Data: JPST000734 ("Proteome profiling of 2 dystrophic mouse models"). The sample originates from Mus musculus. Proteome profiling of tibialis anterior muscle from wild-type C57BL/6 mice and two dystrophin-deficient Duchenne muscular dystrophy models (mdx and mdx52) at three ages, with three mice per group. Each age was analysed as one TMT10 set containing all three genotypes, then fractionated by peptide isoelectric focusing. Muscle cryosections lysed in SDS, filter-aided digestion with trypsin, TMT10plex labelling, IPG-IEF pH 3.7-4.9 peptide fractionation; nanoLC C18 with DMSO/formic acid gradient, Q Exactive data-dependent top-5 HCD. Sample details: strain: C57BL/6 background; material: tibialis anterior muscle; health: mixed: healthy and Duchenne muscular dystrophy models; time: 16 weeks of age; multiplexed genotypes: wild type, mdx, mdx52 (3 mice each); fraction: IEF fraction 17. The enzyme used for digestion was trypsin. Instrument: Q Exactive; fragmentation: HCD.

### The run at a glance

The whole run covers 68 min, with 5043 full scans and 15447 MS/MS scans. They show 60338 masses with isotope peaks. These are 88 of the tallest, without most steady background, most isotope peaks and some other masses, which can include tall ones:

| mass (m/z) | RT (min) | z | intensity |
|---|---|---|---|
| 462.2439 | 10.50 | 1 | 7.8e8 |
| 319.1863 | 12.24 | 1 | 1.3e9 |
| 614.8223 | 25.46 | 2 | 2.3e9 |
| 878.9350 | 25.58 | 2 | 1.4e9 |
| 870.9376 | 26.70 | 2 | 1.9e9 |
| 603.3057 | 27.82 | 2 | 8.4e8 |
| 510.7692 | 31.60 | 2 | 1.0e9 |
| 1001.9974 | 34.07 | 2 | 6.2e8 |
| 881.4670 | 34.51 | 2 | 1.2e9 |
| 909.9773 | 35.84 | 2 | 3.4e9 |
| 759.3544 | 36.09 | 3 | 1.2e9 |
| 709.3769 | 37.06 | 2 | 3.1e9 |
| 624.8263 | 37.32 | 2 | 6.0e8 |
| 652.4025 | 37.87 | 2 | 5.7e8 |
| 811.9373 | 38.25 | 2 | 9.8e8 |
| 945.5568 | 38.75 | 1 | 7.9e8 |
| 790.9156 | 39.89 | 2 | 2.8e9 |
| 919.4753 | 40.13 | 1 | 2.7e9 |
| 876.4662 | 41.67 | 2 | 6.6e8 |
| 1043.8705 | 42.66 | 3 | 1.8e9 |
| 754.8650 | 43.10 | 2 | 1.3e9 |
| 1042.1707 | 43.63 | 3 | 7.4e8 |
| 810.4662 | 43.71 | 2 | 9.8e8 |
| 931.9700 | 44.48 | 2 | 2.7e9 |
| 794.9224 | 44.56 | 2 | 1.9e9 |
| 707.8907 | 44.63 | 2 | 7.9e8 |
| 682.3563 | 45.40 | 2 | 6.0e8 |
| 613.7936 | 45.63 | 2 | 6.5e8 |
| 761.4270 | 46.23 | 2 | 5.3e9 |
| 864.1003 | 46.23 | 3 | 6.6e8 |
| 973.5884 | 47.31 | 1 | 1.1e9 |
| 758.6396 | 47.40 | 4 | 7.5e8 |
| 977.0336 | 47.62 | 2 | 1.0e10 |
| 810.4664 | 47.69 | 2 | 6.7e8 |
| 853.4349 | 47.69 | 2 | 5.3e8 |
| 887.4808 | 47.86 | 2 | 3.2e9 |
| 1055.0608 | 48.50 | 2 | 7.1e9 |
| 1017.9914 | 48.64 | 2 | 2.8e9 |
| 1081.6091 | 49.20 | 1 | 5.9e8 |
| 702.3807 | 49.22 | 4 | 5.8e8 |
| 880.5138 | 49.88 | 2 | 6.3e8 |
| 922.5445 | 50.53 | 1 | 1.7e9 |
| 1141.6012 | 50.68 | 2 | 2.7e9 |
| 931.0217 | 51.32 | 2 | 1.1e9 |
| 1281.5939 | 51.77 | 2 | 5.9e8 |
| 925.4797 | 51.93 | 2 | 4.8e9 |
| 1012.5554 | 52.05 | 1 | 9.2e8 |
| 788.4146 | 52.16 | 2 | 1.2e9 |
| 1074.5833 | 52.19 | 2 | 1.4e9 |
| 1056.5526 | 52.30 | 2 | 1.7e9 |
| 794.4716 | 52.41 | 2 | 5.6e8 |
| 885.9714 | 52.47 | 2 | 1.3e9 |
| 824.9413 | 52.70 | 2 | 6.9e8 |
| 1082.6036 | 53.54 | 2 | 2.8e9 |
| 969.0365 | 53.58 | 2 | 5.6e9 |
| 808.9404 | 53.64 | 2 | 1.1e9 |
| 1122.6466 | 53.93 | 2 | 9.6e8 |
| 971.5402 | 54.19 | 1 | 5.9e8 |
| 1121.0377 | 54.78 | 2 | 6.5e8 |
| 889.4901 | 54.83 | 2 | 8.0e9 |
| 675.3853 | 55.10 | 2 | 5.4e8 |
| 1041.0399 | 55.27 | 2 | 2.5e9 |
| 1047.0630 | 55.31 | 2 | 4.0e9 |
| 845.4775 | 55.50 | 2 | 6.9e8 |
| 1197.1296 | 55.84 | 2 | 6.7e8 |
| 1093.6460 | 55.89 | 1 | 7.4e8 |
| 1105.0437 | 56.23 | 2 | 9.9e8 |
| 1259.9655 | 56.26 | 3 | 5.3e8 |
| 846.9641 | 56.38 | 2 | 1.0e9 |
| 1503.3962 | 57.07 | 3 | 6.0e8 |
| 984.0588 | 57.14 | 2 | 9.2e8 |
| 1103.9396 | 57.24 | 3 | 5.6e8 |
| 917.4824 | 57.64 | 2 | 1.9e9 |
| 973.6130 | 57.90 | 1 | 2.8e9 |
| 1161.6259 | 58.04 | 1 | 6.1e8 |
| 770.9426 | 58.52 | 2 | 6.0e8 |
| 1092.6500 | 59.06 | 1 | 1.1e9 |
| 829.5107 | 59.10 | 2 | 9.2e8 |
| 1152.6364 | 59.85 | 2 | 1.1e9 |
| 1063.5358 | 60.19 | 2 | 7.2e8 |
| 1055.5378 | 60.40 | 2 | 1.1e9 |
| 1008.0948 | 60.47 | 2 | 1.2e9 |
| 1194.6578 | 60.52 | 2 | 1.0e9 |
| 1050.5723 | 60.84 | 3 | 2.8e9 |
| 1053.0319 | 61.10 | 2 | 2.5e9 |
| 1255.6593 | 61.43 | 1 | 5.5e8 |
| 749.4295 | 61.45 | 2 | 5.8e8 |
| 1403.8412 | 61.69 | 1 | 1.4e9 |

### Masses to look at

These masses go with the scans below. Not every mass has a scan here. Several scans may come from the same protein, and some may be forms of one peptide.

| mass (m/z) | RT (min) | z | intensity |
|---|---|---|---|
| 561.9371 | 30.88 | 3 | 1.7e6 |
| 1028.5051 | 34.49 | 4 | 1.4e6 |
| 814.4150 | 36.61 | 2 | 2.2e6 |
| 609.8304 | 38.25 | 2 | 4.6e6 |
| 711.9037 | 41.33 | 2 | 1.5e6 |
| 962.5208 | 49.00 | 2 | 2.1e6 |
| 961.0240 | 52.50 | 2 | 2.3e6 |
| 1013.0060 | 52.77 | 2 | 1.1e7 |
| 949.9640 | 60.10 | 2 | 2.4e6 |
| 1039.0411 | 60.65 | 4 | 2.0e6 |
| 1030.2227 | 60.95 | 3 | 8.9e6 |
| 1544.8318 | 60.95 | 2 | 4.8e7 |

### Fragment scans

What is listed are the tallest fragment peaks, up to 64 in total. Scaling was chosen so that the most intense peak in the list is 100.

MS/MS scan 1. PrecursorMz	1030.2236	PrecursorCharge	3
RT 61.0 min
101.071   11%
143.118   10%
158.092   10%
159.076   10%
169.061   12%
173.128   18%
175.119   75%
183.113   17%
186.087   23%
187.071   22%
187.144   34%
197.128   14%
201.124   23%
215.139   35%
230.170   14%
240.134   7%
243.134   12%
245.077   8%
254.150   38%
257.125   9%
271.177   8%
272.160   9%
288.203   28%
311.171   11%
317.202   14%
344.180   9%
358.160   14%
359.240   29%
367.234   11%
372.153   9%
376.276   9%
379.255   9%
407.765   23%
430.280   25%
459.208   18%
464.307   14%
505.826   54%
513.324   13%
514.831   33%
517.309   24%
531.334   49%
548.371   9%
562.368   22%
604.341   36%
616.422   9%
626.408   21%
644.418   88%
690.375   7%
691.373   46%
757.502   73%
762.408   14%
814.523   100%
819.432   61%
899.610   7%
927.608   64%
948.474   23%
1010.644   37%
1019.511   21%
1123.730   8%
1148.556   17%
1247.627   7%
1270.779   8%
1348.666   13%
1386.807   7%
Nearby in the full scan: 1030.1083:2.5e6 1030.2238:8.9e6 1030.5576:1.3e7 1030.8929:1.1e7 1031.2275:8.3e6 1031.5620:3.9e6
Shortlist:
1. [+229.1629]-SLTILGLTLEDAGQVTVEAEGASSSAALR	very high, 99%
From: Obscurin (Obscn, A2AAJ9)
Ion assignments: 175.119 = y1; 288.203 = y2; 359.240 = y3; 517.309 = y5; 604.341 = y6; 691.373 = y7; 762.408 = y8; 819.432 = y9; 948.474 = y10; 1019.511 = y11; 1148.556 = y12; 1247.627 = y13; 1348.666 = y14; 317.202 = b1; 531.334 = b3; 644.418 = b4; 757.502 = b5; 814.523 = b6; 927.608 = b7; 1270.779 = b10; 158.092 = y1-NH3; 271.177 = y2-NH3; 513.324 = b3-H2O; 626.408 = b4-H2O; 1010.644 = b8-H2O; 1123.730 = b9-H2O; 616.422 = a4; 899.610 = a7; 159.076 = internal-AS; 173.128 = internal-VT-CO; 183.113 = internal-VT-H2O; 186.087 = internal-GQ; 187.071 = internal-DA; 187.144 = internal-LT-CO; 197.128 = internal-LT-H2O; 201.124 = internal-VT; 215.139 = internal-LT; 243.134 = internal-LE; 245.077 = internal-ED; 254.150 = internal-GLT-H2O; 257.125 = internal-AGQ; 272.160 = internal-GLT; 344.180 = internal-TLE; 358.160 = internal-LED; 372.153 = internal-DAGQ; 459.208 = internal-TLED; 101.071 = imm(Q); 230.170 = whole tag

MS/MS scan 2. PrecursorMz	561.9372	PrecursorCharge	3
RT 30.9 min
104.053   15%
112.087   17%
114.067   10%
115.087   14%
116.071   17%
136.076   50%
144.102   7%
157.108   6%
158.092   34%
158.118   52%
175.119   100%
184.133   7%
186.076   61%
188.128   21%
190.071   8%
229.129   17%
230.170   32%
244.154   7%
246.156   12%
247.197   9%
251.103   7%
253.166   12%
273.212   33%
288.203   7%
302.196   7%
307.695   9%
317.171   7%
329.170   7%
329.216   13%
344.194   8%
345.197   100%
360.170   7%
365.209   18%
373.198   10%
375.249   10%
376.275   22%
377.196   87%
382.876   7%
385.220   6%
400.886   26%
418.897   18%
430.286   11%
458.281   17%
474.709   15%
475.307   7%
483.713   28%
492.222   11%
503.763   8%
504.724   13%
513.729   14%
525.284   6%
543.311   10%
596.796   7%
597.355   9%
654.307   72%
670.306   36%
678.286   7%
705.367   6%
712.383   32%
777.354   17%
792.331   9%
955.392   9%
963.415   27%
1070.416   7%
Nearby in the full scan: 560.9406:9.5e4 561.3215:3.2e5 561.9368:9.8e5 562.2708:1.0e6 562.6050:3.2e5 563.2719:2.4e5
Shortlist:
1. [+229.1629]-DIRDYNDADMAR	very high, 99%
From: LRP chaperone MESD (Mesd, Q9ERE7)
Ion assignments: 175.119 = y1; 246.156 = y2; 377.196 = y3; 492.222 = y4; 678.286 = y6; 792.331 = y7; 955.392 = y8; 1070.416 = y9; 670.306 = y11++; 345.197 = b1; 458.281 = b2; 307.695 = b3++; 365.209 = b4++; 503.763 = b6++; 596.796 = b8++; 654.307 = b9++; 157.108 = y1-H2O; 158.092 = y1-NH3; 229.129 = y2-NH3; 360.170 = y3-NH3; 597.355 = b3-NH3; 712.383 = b4-NH3; 430.286 = a2; 385.220 = internal-IRD; 104.053 = imm(M); 112.087 = imm(R-NH3); 136.076 = imm(Y); 230.170 = whole tag

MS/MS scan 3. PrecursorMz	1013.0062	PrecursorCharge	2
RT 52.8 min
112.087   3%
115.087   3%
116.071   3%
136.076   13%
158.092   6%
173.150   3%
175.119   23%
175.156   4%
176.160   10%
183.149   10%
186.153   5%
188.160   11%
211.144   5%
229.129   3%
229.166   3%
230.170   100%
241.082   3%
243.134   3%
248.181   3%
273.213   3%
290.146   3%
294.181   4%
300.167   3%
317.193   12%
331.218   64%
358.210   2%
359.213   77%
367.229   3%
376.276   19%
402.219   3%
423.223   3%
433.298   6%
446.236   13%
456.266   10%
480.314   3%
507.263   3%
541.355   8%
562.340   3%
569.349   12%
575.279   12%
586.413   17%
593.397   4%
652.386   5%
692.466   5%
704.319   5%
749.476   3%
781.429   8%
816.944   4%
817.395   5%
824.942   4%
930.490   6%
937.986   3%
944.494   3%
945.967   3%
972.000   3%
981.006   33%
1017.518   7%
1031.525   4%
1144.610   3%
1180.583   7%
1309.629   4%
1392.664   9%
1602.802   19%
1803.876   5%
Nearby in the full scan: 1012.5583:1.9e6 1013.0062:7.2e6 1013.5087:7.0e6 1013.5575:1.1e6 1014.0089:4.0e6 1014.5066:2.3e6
Shortlist:
1. [+229.1629]-EPLM[+15.9949]EYSLLEEEAAR	very high, 99%
From: Obscurin (Obscn, A2AAJ9)
Ion assignments: 175.119 = y1; 317.193 = y3; 446.236 = y4; 575.279 = y5; 704.319 = y6; 930.490 = y8; 1017.518 = y9; 1180.583 = y10; 1309.629 = y11; 359.213 = b1; 456.266 = b2; 569.349 = b3; 158.092 = y1-NH3; 229.129 = y2-NH3; 300.167 = y3-NH3; 1392.664 = y12-CH4SO; 1602.802 = y14-CH4SO; 652.386 = b4-CH4SO; 781.429 = b5-CH4SO; 944.494 = b6-CH4SO; 1031.525 = b7-CH4SO; 1144.610 = b8-CH4SO; 331.218 = a1; 541.355 = a3; 981.006 = p-CH4SO++; 183.149 = internal-PL-CO; 211.144 = internal-PL; 243.134 = internal-LE; 112.087 = imm(R-NH3); 136.076 = imm(Y); 230.170 = whole tag

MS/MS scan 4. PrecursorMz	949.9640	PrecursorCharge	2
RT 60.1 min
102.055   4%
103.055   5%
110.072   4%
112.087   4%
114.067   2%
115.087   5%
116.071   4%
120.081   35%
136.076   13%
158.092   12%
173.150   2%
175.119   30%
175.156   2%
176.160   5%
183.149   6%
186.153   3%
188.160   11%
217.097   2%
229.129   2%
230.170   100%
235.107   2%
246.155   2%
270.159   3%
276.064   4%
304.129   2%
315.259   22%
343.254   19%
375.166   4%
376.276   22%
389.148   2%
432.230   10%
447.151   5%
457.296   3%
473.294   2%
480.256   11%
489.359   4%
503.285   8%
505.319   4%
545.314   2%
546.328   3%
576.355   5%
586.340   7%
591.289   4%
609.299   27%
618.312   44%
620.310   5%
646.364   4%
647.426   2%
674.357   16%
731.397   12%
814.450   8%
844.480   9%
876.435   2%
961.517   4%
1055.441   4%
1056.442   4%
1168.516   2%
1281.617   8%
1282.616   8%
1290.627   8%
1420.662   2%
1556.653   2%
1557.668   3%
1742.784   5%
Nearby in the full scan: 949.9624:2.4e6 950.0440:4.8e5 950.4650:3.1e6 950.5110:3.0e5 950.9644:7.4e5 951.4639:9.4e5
Shortlist:
1. [+229.1629]-IC[+57.0215]DLLSD[-18.0106]FDEFSAR	low, 40%
2. [+229.1629]-IC[+57.0215]DLLSDFD[-18.0106]EFSAR	low, 40%
3. [+229.1629]-IC[+57.0215]DLLS[-18.0106]DFDEFSAR	very low, 10%
From: Adenylosuccinate synthetase isozyme 1 (Adss1, P28650)
Ion assignments (best match): 175.119 = y1; 246.155 = y2; 480.256 = y4; 609.299 = y5; 1055.441 = y9; 1168.516 = y10; 1281.617 = y11; 343.254 = b1; 503.285 = b2; 618.312 = b3; 731.397 = b4; 844.480 = b5; 1290.627 = b9; 158.092 = y1-NH3; 229.129 = y2-NH3; 591.289 = y5-H2O; 315.259 = a1; 217.097 = internal-FS-H2O; 235.107 = internal-FS; 276.064 = internal-C[+57.0215]D; 389.148 = internal-C[+57.0215]DL; 447.151 = internal-SD[-18.0106]FD; 102.055 = imm(E); 112.087 = imm(R-NH3); 120.081 = imm(F); 230.170 = whole tag; 1056.442 = y9 iso1; 1282.616 = y11 iso1

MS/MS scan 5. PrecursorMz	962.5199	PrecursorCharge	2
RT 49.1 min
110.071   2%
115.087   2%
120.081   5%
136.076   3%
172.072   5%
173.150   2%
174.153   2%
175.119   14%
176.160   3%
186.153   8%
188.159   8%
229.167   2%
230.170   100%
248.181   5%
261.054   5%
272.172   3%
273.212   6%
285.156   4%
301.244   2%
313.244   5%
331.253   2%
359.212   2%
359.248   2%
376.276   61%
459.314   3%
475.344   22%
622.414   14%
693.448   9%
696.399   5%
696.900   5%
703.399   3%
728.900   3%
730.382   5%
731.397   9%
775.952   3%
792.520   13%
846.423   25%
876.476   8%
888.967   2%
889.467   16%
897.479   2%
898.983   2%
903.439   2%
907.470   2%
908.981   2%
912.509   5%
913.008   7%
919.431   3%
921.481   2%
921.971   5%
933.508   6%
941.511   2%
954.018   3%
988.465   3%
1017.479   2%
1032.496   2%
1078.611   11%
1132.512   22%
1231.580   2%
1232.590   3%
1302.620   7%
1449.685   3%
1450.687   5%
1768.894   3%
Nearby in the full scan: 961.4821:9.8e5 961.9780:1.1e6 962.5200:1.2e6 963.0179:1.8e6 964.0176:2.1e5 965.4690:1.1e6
Shortlist:
1. [+229.1629]-C[+57.0215]LK[+100.0160]DGGGDVAFVK[+229.1629]	high, 90%
From: Serotransferrin (Tf, Q921I1)
Ion assignments: 376.276 = y1; 475.344 = y2; 622.414 = y3; 693.448 = y4; 792.520 = y5; 1078.611 = y9; 731.397 = b3; 846.423 = b4; 903.439 = b5; 1017.479 = b7; 1132.512 = b8; 1231.580 = b9; 1302.620 = b10; 1449.685 = b11; 359.248 = y1-NH3; 703.399 = a3; 172.072 = internal-GGG; 120.081 = imm(F); 230.170 = whole tag; 1232.590 = b9 iso1

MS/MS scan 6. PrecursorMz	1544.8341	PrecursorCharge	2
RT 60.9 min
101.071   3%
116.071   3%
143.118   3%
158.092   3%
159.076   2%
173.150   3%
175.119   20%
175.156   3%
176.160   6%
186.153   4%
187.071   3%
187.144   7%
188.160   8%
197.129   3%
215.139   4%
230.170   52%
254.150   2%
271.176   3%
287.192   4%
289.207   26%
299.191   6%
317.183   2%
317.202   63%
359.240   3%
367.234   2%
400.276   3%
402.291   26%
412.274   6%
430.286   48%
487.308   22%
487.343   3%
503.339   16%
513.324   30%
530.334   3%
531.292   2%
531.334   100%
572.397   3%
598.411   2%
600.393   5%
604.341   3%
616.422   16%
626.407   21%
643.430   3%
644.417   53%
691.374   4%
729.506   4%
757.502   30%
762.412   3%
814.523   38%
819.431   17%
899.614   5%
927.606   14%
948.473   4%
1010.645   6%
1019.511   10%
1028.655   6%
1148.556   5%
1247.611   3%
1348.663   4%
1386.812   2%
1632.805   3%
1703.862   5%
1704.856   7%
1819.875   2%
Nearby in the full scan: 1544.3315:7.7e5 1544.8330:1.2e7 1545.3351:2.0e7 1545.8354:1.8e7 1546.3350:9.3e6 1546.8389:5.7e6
The same neutral mass as scan 1, in a different charge state and at about the same time. Shared peaks include scan 1's y7, y8, y9, y10, y11, y12, y13 and y14.
Shortlist:
1. [+229.1629]-SLTILGLTLEDAGQVTVEAEGASSSAALR	very high, 99%
From: Obscurin (Obscn, A2AAJ9)
Ion assignments: 175.119 = y1; 359.240 = y3; 604.341 = y6; 691.374 = y7; 762.412 = y8; 819.431 = y9; 948.473 = y10; 1019.511 = y11; 1148.556 = y12; 1247.611 = y13; 1348.663 = y14; 1632.805 = y17; 1703.862 = y18; 317.202 = b1; 430.286 = b2; 531.334 = b3; 644.417 = b4; 757.502 = b5; 814.523 = b6; 927.606 = b7; 1028.655 = b8; 158.092 = y1-NH3; 271.176 = y2-NH3; 412.274 = b2-H2O; 513.324 = b3-H2O; 626.407 = b4-H2O; 1010.645 = b8-H2O; 289.207 = a1; 402.291 = a2; 503.339 = a3; 616.422 = a4; 729.506 = a5; 899.614 = a7; 159.076 = internal-AS; 187.071 = internal-DA; 187.144 = internal-LT-CO; 197.129 = internal-LT-H2O; 215.139 = internal-LT; 101.071 = imm(Q); 230.170 = whole tag; 1704.856 = y18 iso1

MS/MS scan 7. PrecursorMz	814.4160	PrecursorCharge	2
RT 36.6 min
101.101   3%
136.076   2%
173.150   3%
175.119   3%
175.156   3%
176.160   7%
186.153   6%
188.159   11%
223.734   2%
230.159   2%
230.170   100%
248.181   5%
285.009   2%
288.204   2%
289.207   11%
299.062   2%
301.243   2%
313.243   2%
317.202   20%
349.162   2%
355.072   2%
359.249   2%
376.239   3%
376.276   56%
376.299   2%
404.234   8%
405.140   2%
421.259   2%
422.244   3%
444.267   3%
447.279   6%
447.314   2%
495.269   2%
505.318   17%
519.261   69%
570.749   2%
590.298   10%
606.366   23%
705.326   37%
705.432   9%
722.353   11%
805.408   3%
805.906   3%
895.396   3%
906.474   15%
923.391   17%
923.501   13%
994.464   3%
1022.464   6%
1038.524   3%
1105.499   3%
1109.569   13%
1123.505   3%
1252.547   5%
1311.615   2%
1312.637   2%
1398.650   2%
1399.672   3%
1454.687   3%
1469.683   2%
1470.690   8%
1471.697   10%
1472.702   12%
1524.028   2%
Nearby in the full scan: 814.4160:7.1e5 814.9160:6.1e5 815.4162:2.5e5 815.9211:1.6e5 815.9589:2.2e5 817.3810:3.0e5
Shortlist:
1. [+229.1629]-SSDADW[+31.9898]VTEK[+229.1629]	high, 90%
From: Complement factor B (Cfb, P04186)
Ion assignments: 376.276 = y1; 505.318 = y2; 606.366 = y3; 705.432 = y4; 923.501 = y5; 1038.524 = y6; 1109.569 = y7; 1311.615 = y9; 317.202 = b1; 404.234 = b2; 519.261 = b3; 590.298 = b4; 705.326 = b5; 923.391 = b6; 1022.464 = b7; 1123.505 = b8; 1252.547 = b9; 359.249 = y1-NH3; 906.474 = y5-NH3; 1105.499 = b8-H2O; 289.207 = a1; 376.239 = a2; 895.396 = a6; 994.464 = a7; 805.408 = p-H2O++; 805.906 = p-NH3++; 405.140 = internal-ADW[+31.9898]; 230.170 = whole tag

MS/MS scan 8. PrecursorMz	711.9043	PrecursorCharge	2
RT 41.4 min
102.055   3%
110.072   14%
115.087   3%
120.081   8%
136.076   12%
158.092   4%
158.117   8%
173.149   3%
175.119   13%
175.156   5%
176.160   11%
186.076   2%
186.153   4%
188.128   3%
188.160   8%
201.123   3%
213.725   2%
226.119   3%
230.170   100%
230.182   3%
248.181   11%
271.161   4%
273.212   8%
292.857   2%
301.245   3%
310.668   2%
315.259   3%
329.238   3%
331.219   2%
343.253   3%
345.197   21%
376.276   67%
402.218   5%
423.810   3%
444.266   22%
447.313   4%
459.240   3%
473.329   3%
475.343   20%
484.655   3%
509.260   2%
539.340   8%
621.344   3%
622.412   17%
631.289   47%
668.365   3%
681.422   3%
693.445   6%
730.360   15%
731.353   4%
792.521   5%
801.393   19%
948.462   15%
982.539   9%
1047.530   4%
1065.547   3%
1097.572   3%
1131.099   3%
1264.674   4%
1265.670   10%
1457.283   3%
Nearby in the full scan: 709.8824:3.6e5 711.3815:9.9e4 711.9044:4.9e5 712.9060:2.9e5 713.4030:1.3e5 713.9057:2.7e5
Compared with scan 5, the neutral mass is about 501.23 Da lighter. Shared peaks include that scan's y1, y2, y3, y4 and y5. Shifted by that mass: scan 5's b4 to 345.197 (b1 here), b5 to 402.218 (b2 here), b8 to 631.289 (b5 here), b9 to 730.360 (b6 here), b10 to 801.393 (b7 here).
Shortlist:
1. [+229.1629]-DGGGDVAFVK[+229.1629]	very high, 99%
From: Serotransferrin (Tf, Q921I1)
Ion assignments: 376.276 = y1; 475.343 = y2; 622.412 = y3; 693.445 = y4; 792.521 = y5; 345.197 = b1; 402.218 = b2; 459.240 = b3; 631.289 = b5; 730.360 = b6; 801.393 = b7; 948.462 = b8; 1047.530 = b9; 120.081 = imm(F); 230.170 = whole tag

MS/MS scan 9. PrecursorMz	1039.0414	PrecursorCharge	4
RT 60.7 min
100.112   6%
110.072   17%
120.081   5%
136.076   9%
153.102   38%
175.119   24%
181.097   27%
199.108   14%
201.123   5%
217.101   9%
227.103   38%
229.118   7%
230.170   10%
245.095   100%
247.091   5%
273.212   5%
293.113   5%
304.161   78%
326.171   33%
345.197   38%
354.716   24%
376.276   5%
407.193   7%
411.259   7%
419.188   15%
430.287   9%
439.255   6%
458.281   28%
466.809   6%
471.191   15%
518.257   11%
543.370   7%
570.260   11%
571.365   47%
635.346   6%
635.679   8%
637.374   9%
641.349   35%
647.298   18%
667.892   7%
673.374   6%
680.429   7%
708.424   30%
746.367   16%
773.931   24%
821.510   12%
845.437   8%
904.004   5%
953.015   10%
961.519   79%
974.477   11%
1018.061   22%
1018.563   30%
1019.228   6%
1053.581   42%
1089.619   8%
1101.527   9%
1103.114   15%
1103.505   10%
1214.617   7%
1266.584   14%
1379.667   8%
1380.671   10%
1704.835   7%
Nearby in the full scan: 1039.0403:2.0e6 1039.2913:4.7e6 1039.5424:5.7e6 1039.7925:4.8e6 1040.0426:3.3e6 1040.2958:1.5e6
Shortlist:
1. [+229.1629]-DLLHIGTQARPDLFDLAVPM[+15.9949]PEVLYEEVVEVDER	very high, 99%
From: 5-oxoprolinase (Oplah, Q8K010)
Ion assignments: 175.119 = y1; 304.161 = y2; 419.188 = y3; 518.257 = y4; 647.298 = y5; 746.367 = y6; 845.437 = y7; 974.477 = y8; 1266.584 = y10; 1379.667 = y11; 1704.835 = y14; 345.197 = b1; 458.281 = b2; 571.365 = b3; 708.424 = b4; 354.716 = b4++; 821.510 = b5; 411.259 = b5++; 667.892 = b10++; 773.931 = b12++; 904.004 = b14++; 961.519 = b15++; 641.349 = b15+++; 1018.061 = b16++; 1053.581 = b17++; 1103.114 = b18++; 1089.619 = b8-H2O; 953.015 = b15-NH3++; 430.287 = a2; 543.370 = a3; 680.429 = a4; 199.108 = internal-PE-CO; 201.123 = internal-DL-CO; 217.101 = internal-PM[+15.9949]-CO; 227.103 = internal-PE; 229.118 = internal-DL; 245.095 = internal-PM[+15.9949]; 293.113 = internal-YE; 326.171 = internal-PDL; 439.255 = internal-PEVL; 471.191 = internal-PM[+15.9949]PE; 570.260 = internal-PM[+15.9949]PEV; 110.072 = imm(H); 120.081 = imm(F); 136.076 = imm(Y); 230.170 = whole tag; 1018.563 = b16++ iso1; 1380.671 = y11 iso1

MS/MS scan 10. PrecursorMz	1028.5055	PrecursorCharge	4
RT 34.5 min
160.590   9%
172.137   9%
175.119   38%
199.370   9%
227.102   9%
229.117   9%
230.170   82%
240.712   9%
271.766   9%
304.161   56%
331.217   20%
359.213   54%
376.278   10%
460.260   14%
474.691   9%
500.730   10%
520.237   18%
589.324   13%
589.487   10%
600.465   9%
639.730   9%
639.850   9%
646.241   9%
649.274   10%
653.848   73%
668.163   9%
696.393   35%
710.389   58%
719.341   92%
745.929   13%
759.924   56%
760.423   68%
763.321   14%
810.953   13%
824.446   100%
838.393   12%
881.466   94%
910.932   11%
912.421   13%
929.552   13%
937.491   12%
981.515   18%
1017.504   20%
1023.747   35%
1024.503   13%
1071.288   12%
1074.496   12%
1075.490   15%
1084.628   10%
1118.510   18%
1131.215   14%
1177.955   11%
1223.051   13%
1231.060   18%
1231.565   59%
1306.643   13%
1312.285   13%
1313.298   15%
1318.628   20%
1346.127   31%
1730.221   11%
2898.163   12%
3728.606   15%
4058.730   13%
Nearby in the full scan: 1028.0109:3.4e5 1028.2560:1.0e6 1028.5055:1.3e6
Shortlist:
1. [+229.1629]-ETGSDTK[+229.1629]ELVEPESPTEEQEQGK[+229.1629]ENESEER at M+3	very high, 99%
From: Smoothelin-like protein 1 (Smtnl1, Q99LM3)
Ion assignments: 175.119 = y1; 304.161 = y2; 520.237 = y4; 649.274 = y5; 763.321 = y6; 1306.643 = y9; 910.932 = y13++; 1074.496 = y16++; 1231.060 = y19++; 359.213 = b1; 460.260 = b2; 719.341 = b5; 589.324 = b7++; 653.848 = b8++; 710.389 = b9++; 759.924 = b10++; 824.446 = b11++; 937.491 = b13++; 331.217 = a1; 227.102 = internal-EP; 229.117 = internal-VE; 230.170 = whole tag; 760.423 = b10++ iso1; 1231.565 = y19++ iso1

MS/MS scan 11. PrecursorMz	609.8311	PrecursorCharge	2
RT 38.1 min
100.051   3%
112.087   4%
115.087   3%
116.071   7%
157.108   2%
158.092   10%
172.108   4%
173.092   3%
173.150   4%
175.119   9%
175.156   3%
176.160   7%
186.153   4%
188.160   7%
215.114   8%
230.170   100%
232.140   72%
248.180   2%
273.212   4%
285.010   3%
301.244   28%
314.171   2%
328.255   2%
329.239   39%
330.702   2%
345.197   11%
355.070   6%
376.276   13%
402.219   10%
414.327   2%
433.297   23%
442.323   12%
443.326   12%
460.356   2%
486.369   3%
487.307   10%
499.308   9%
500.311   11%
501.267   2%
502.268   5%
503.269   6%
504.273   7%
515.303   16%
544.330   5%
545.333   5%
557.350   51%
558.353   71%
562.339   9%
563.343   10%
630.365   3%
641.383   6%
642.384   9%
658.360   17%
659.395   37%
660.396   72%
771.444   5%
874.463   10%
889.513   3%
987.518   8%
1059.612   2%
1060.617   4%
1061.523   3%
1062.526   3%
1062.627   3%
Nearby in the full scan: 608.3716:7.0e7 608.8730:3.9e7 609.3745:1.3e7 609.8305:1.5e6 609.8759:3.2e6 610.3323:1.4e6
Shortlist:
1. [+229.1629]-DGIE[+14.0157]LTDGR	high, 90%
From: Obscurin (Obscn, A2AAJ9)
Ion assignments: 175.119 = y1; 232.140 = y2; 874.463 = y8; 345.197 = b1; 402.219 = b2; 515.303 = b3; 658.360 = b4; 771.444 = b5; 987.518 = b7; 157.108 = y1-H2O; 158.092 = y1-NH3; 215.114 = y2-NH3; 487.307 = a3; 630.365 = a4; 314.171 = internal-GIE[+14.0157]; 112.087 = imm(R-NH3); 230.170 = whole tag

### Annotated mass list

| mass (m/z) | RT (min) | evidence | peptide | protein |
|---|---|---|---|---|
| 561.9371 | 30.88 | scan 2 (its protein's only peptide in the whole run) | [+229.1629]-DIRDYNDADMAR | Mesd (rests on one peptide) |
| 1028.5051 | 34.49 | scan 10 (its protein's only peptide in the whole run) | [+229.1629]-ETGSDTK[+229.1629]ELVEPESPTEEQEQGK[+229.1629]ENESEER at M+3 | Smtnl1 (rests on one peptide) |
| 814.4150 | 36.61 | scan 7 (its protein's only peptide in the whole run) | [+229.1629]-SSDADW[+31.9898]VTEK[+229.1629] | Cfb (rests on one peptide) |
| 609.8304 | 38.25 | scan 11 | [+229.1629]-DGIE[+14.0157]LTDGR | Obscn |
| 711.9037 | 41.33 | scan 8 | [+229.1629]-DGGGDVAFVK[+229.1629] | Tf |
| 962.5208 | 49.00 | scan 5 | [+229.1629]-C[+57.0215]LK[+100.0160]DGGGDVAFVK[+229.1629] | Tf |
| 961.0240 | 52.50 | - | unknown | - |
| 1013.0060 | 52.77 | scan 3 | [+229.1629]-EPLM[+15.9949]EYSLLEEEAAR | Obscn |
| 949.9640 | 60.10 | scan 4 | [+229.1629]-IC[+57.0215]DLLSD[-18.0106]FDEFSAR (site uncertain) | Adss1 |
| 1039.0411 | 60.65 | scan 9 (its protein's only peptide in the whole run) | [+229.1629]-DLLHIGTQARPDLFDLAVPM[+15.9949]PEVLYEEVVEVDER | Oplah (rests on one peptide) |
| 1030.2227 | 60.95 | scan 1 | [+229.1629]-SLTILGLTLEDAGQVTVEAEGASSSAALR | Obscn |
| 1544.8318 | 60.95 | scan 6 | [+229.1629]-SLTILGLTLEDAGQVTVEAEGASSSAALR | Obscn |

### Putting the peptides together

- Scans 1, 3, 6 and 11: 3 peptides of Obscurin (Obscn, A2AAJ9). These scans cover residues 2387-2415, 5883-5891 and 7863-7877 of its 8886 residues.
- Scans 5 and 8: 2 peptides of Serotransferrin (Tf, Q921I1). These scans cover residues 213-225 of its 697 residues.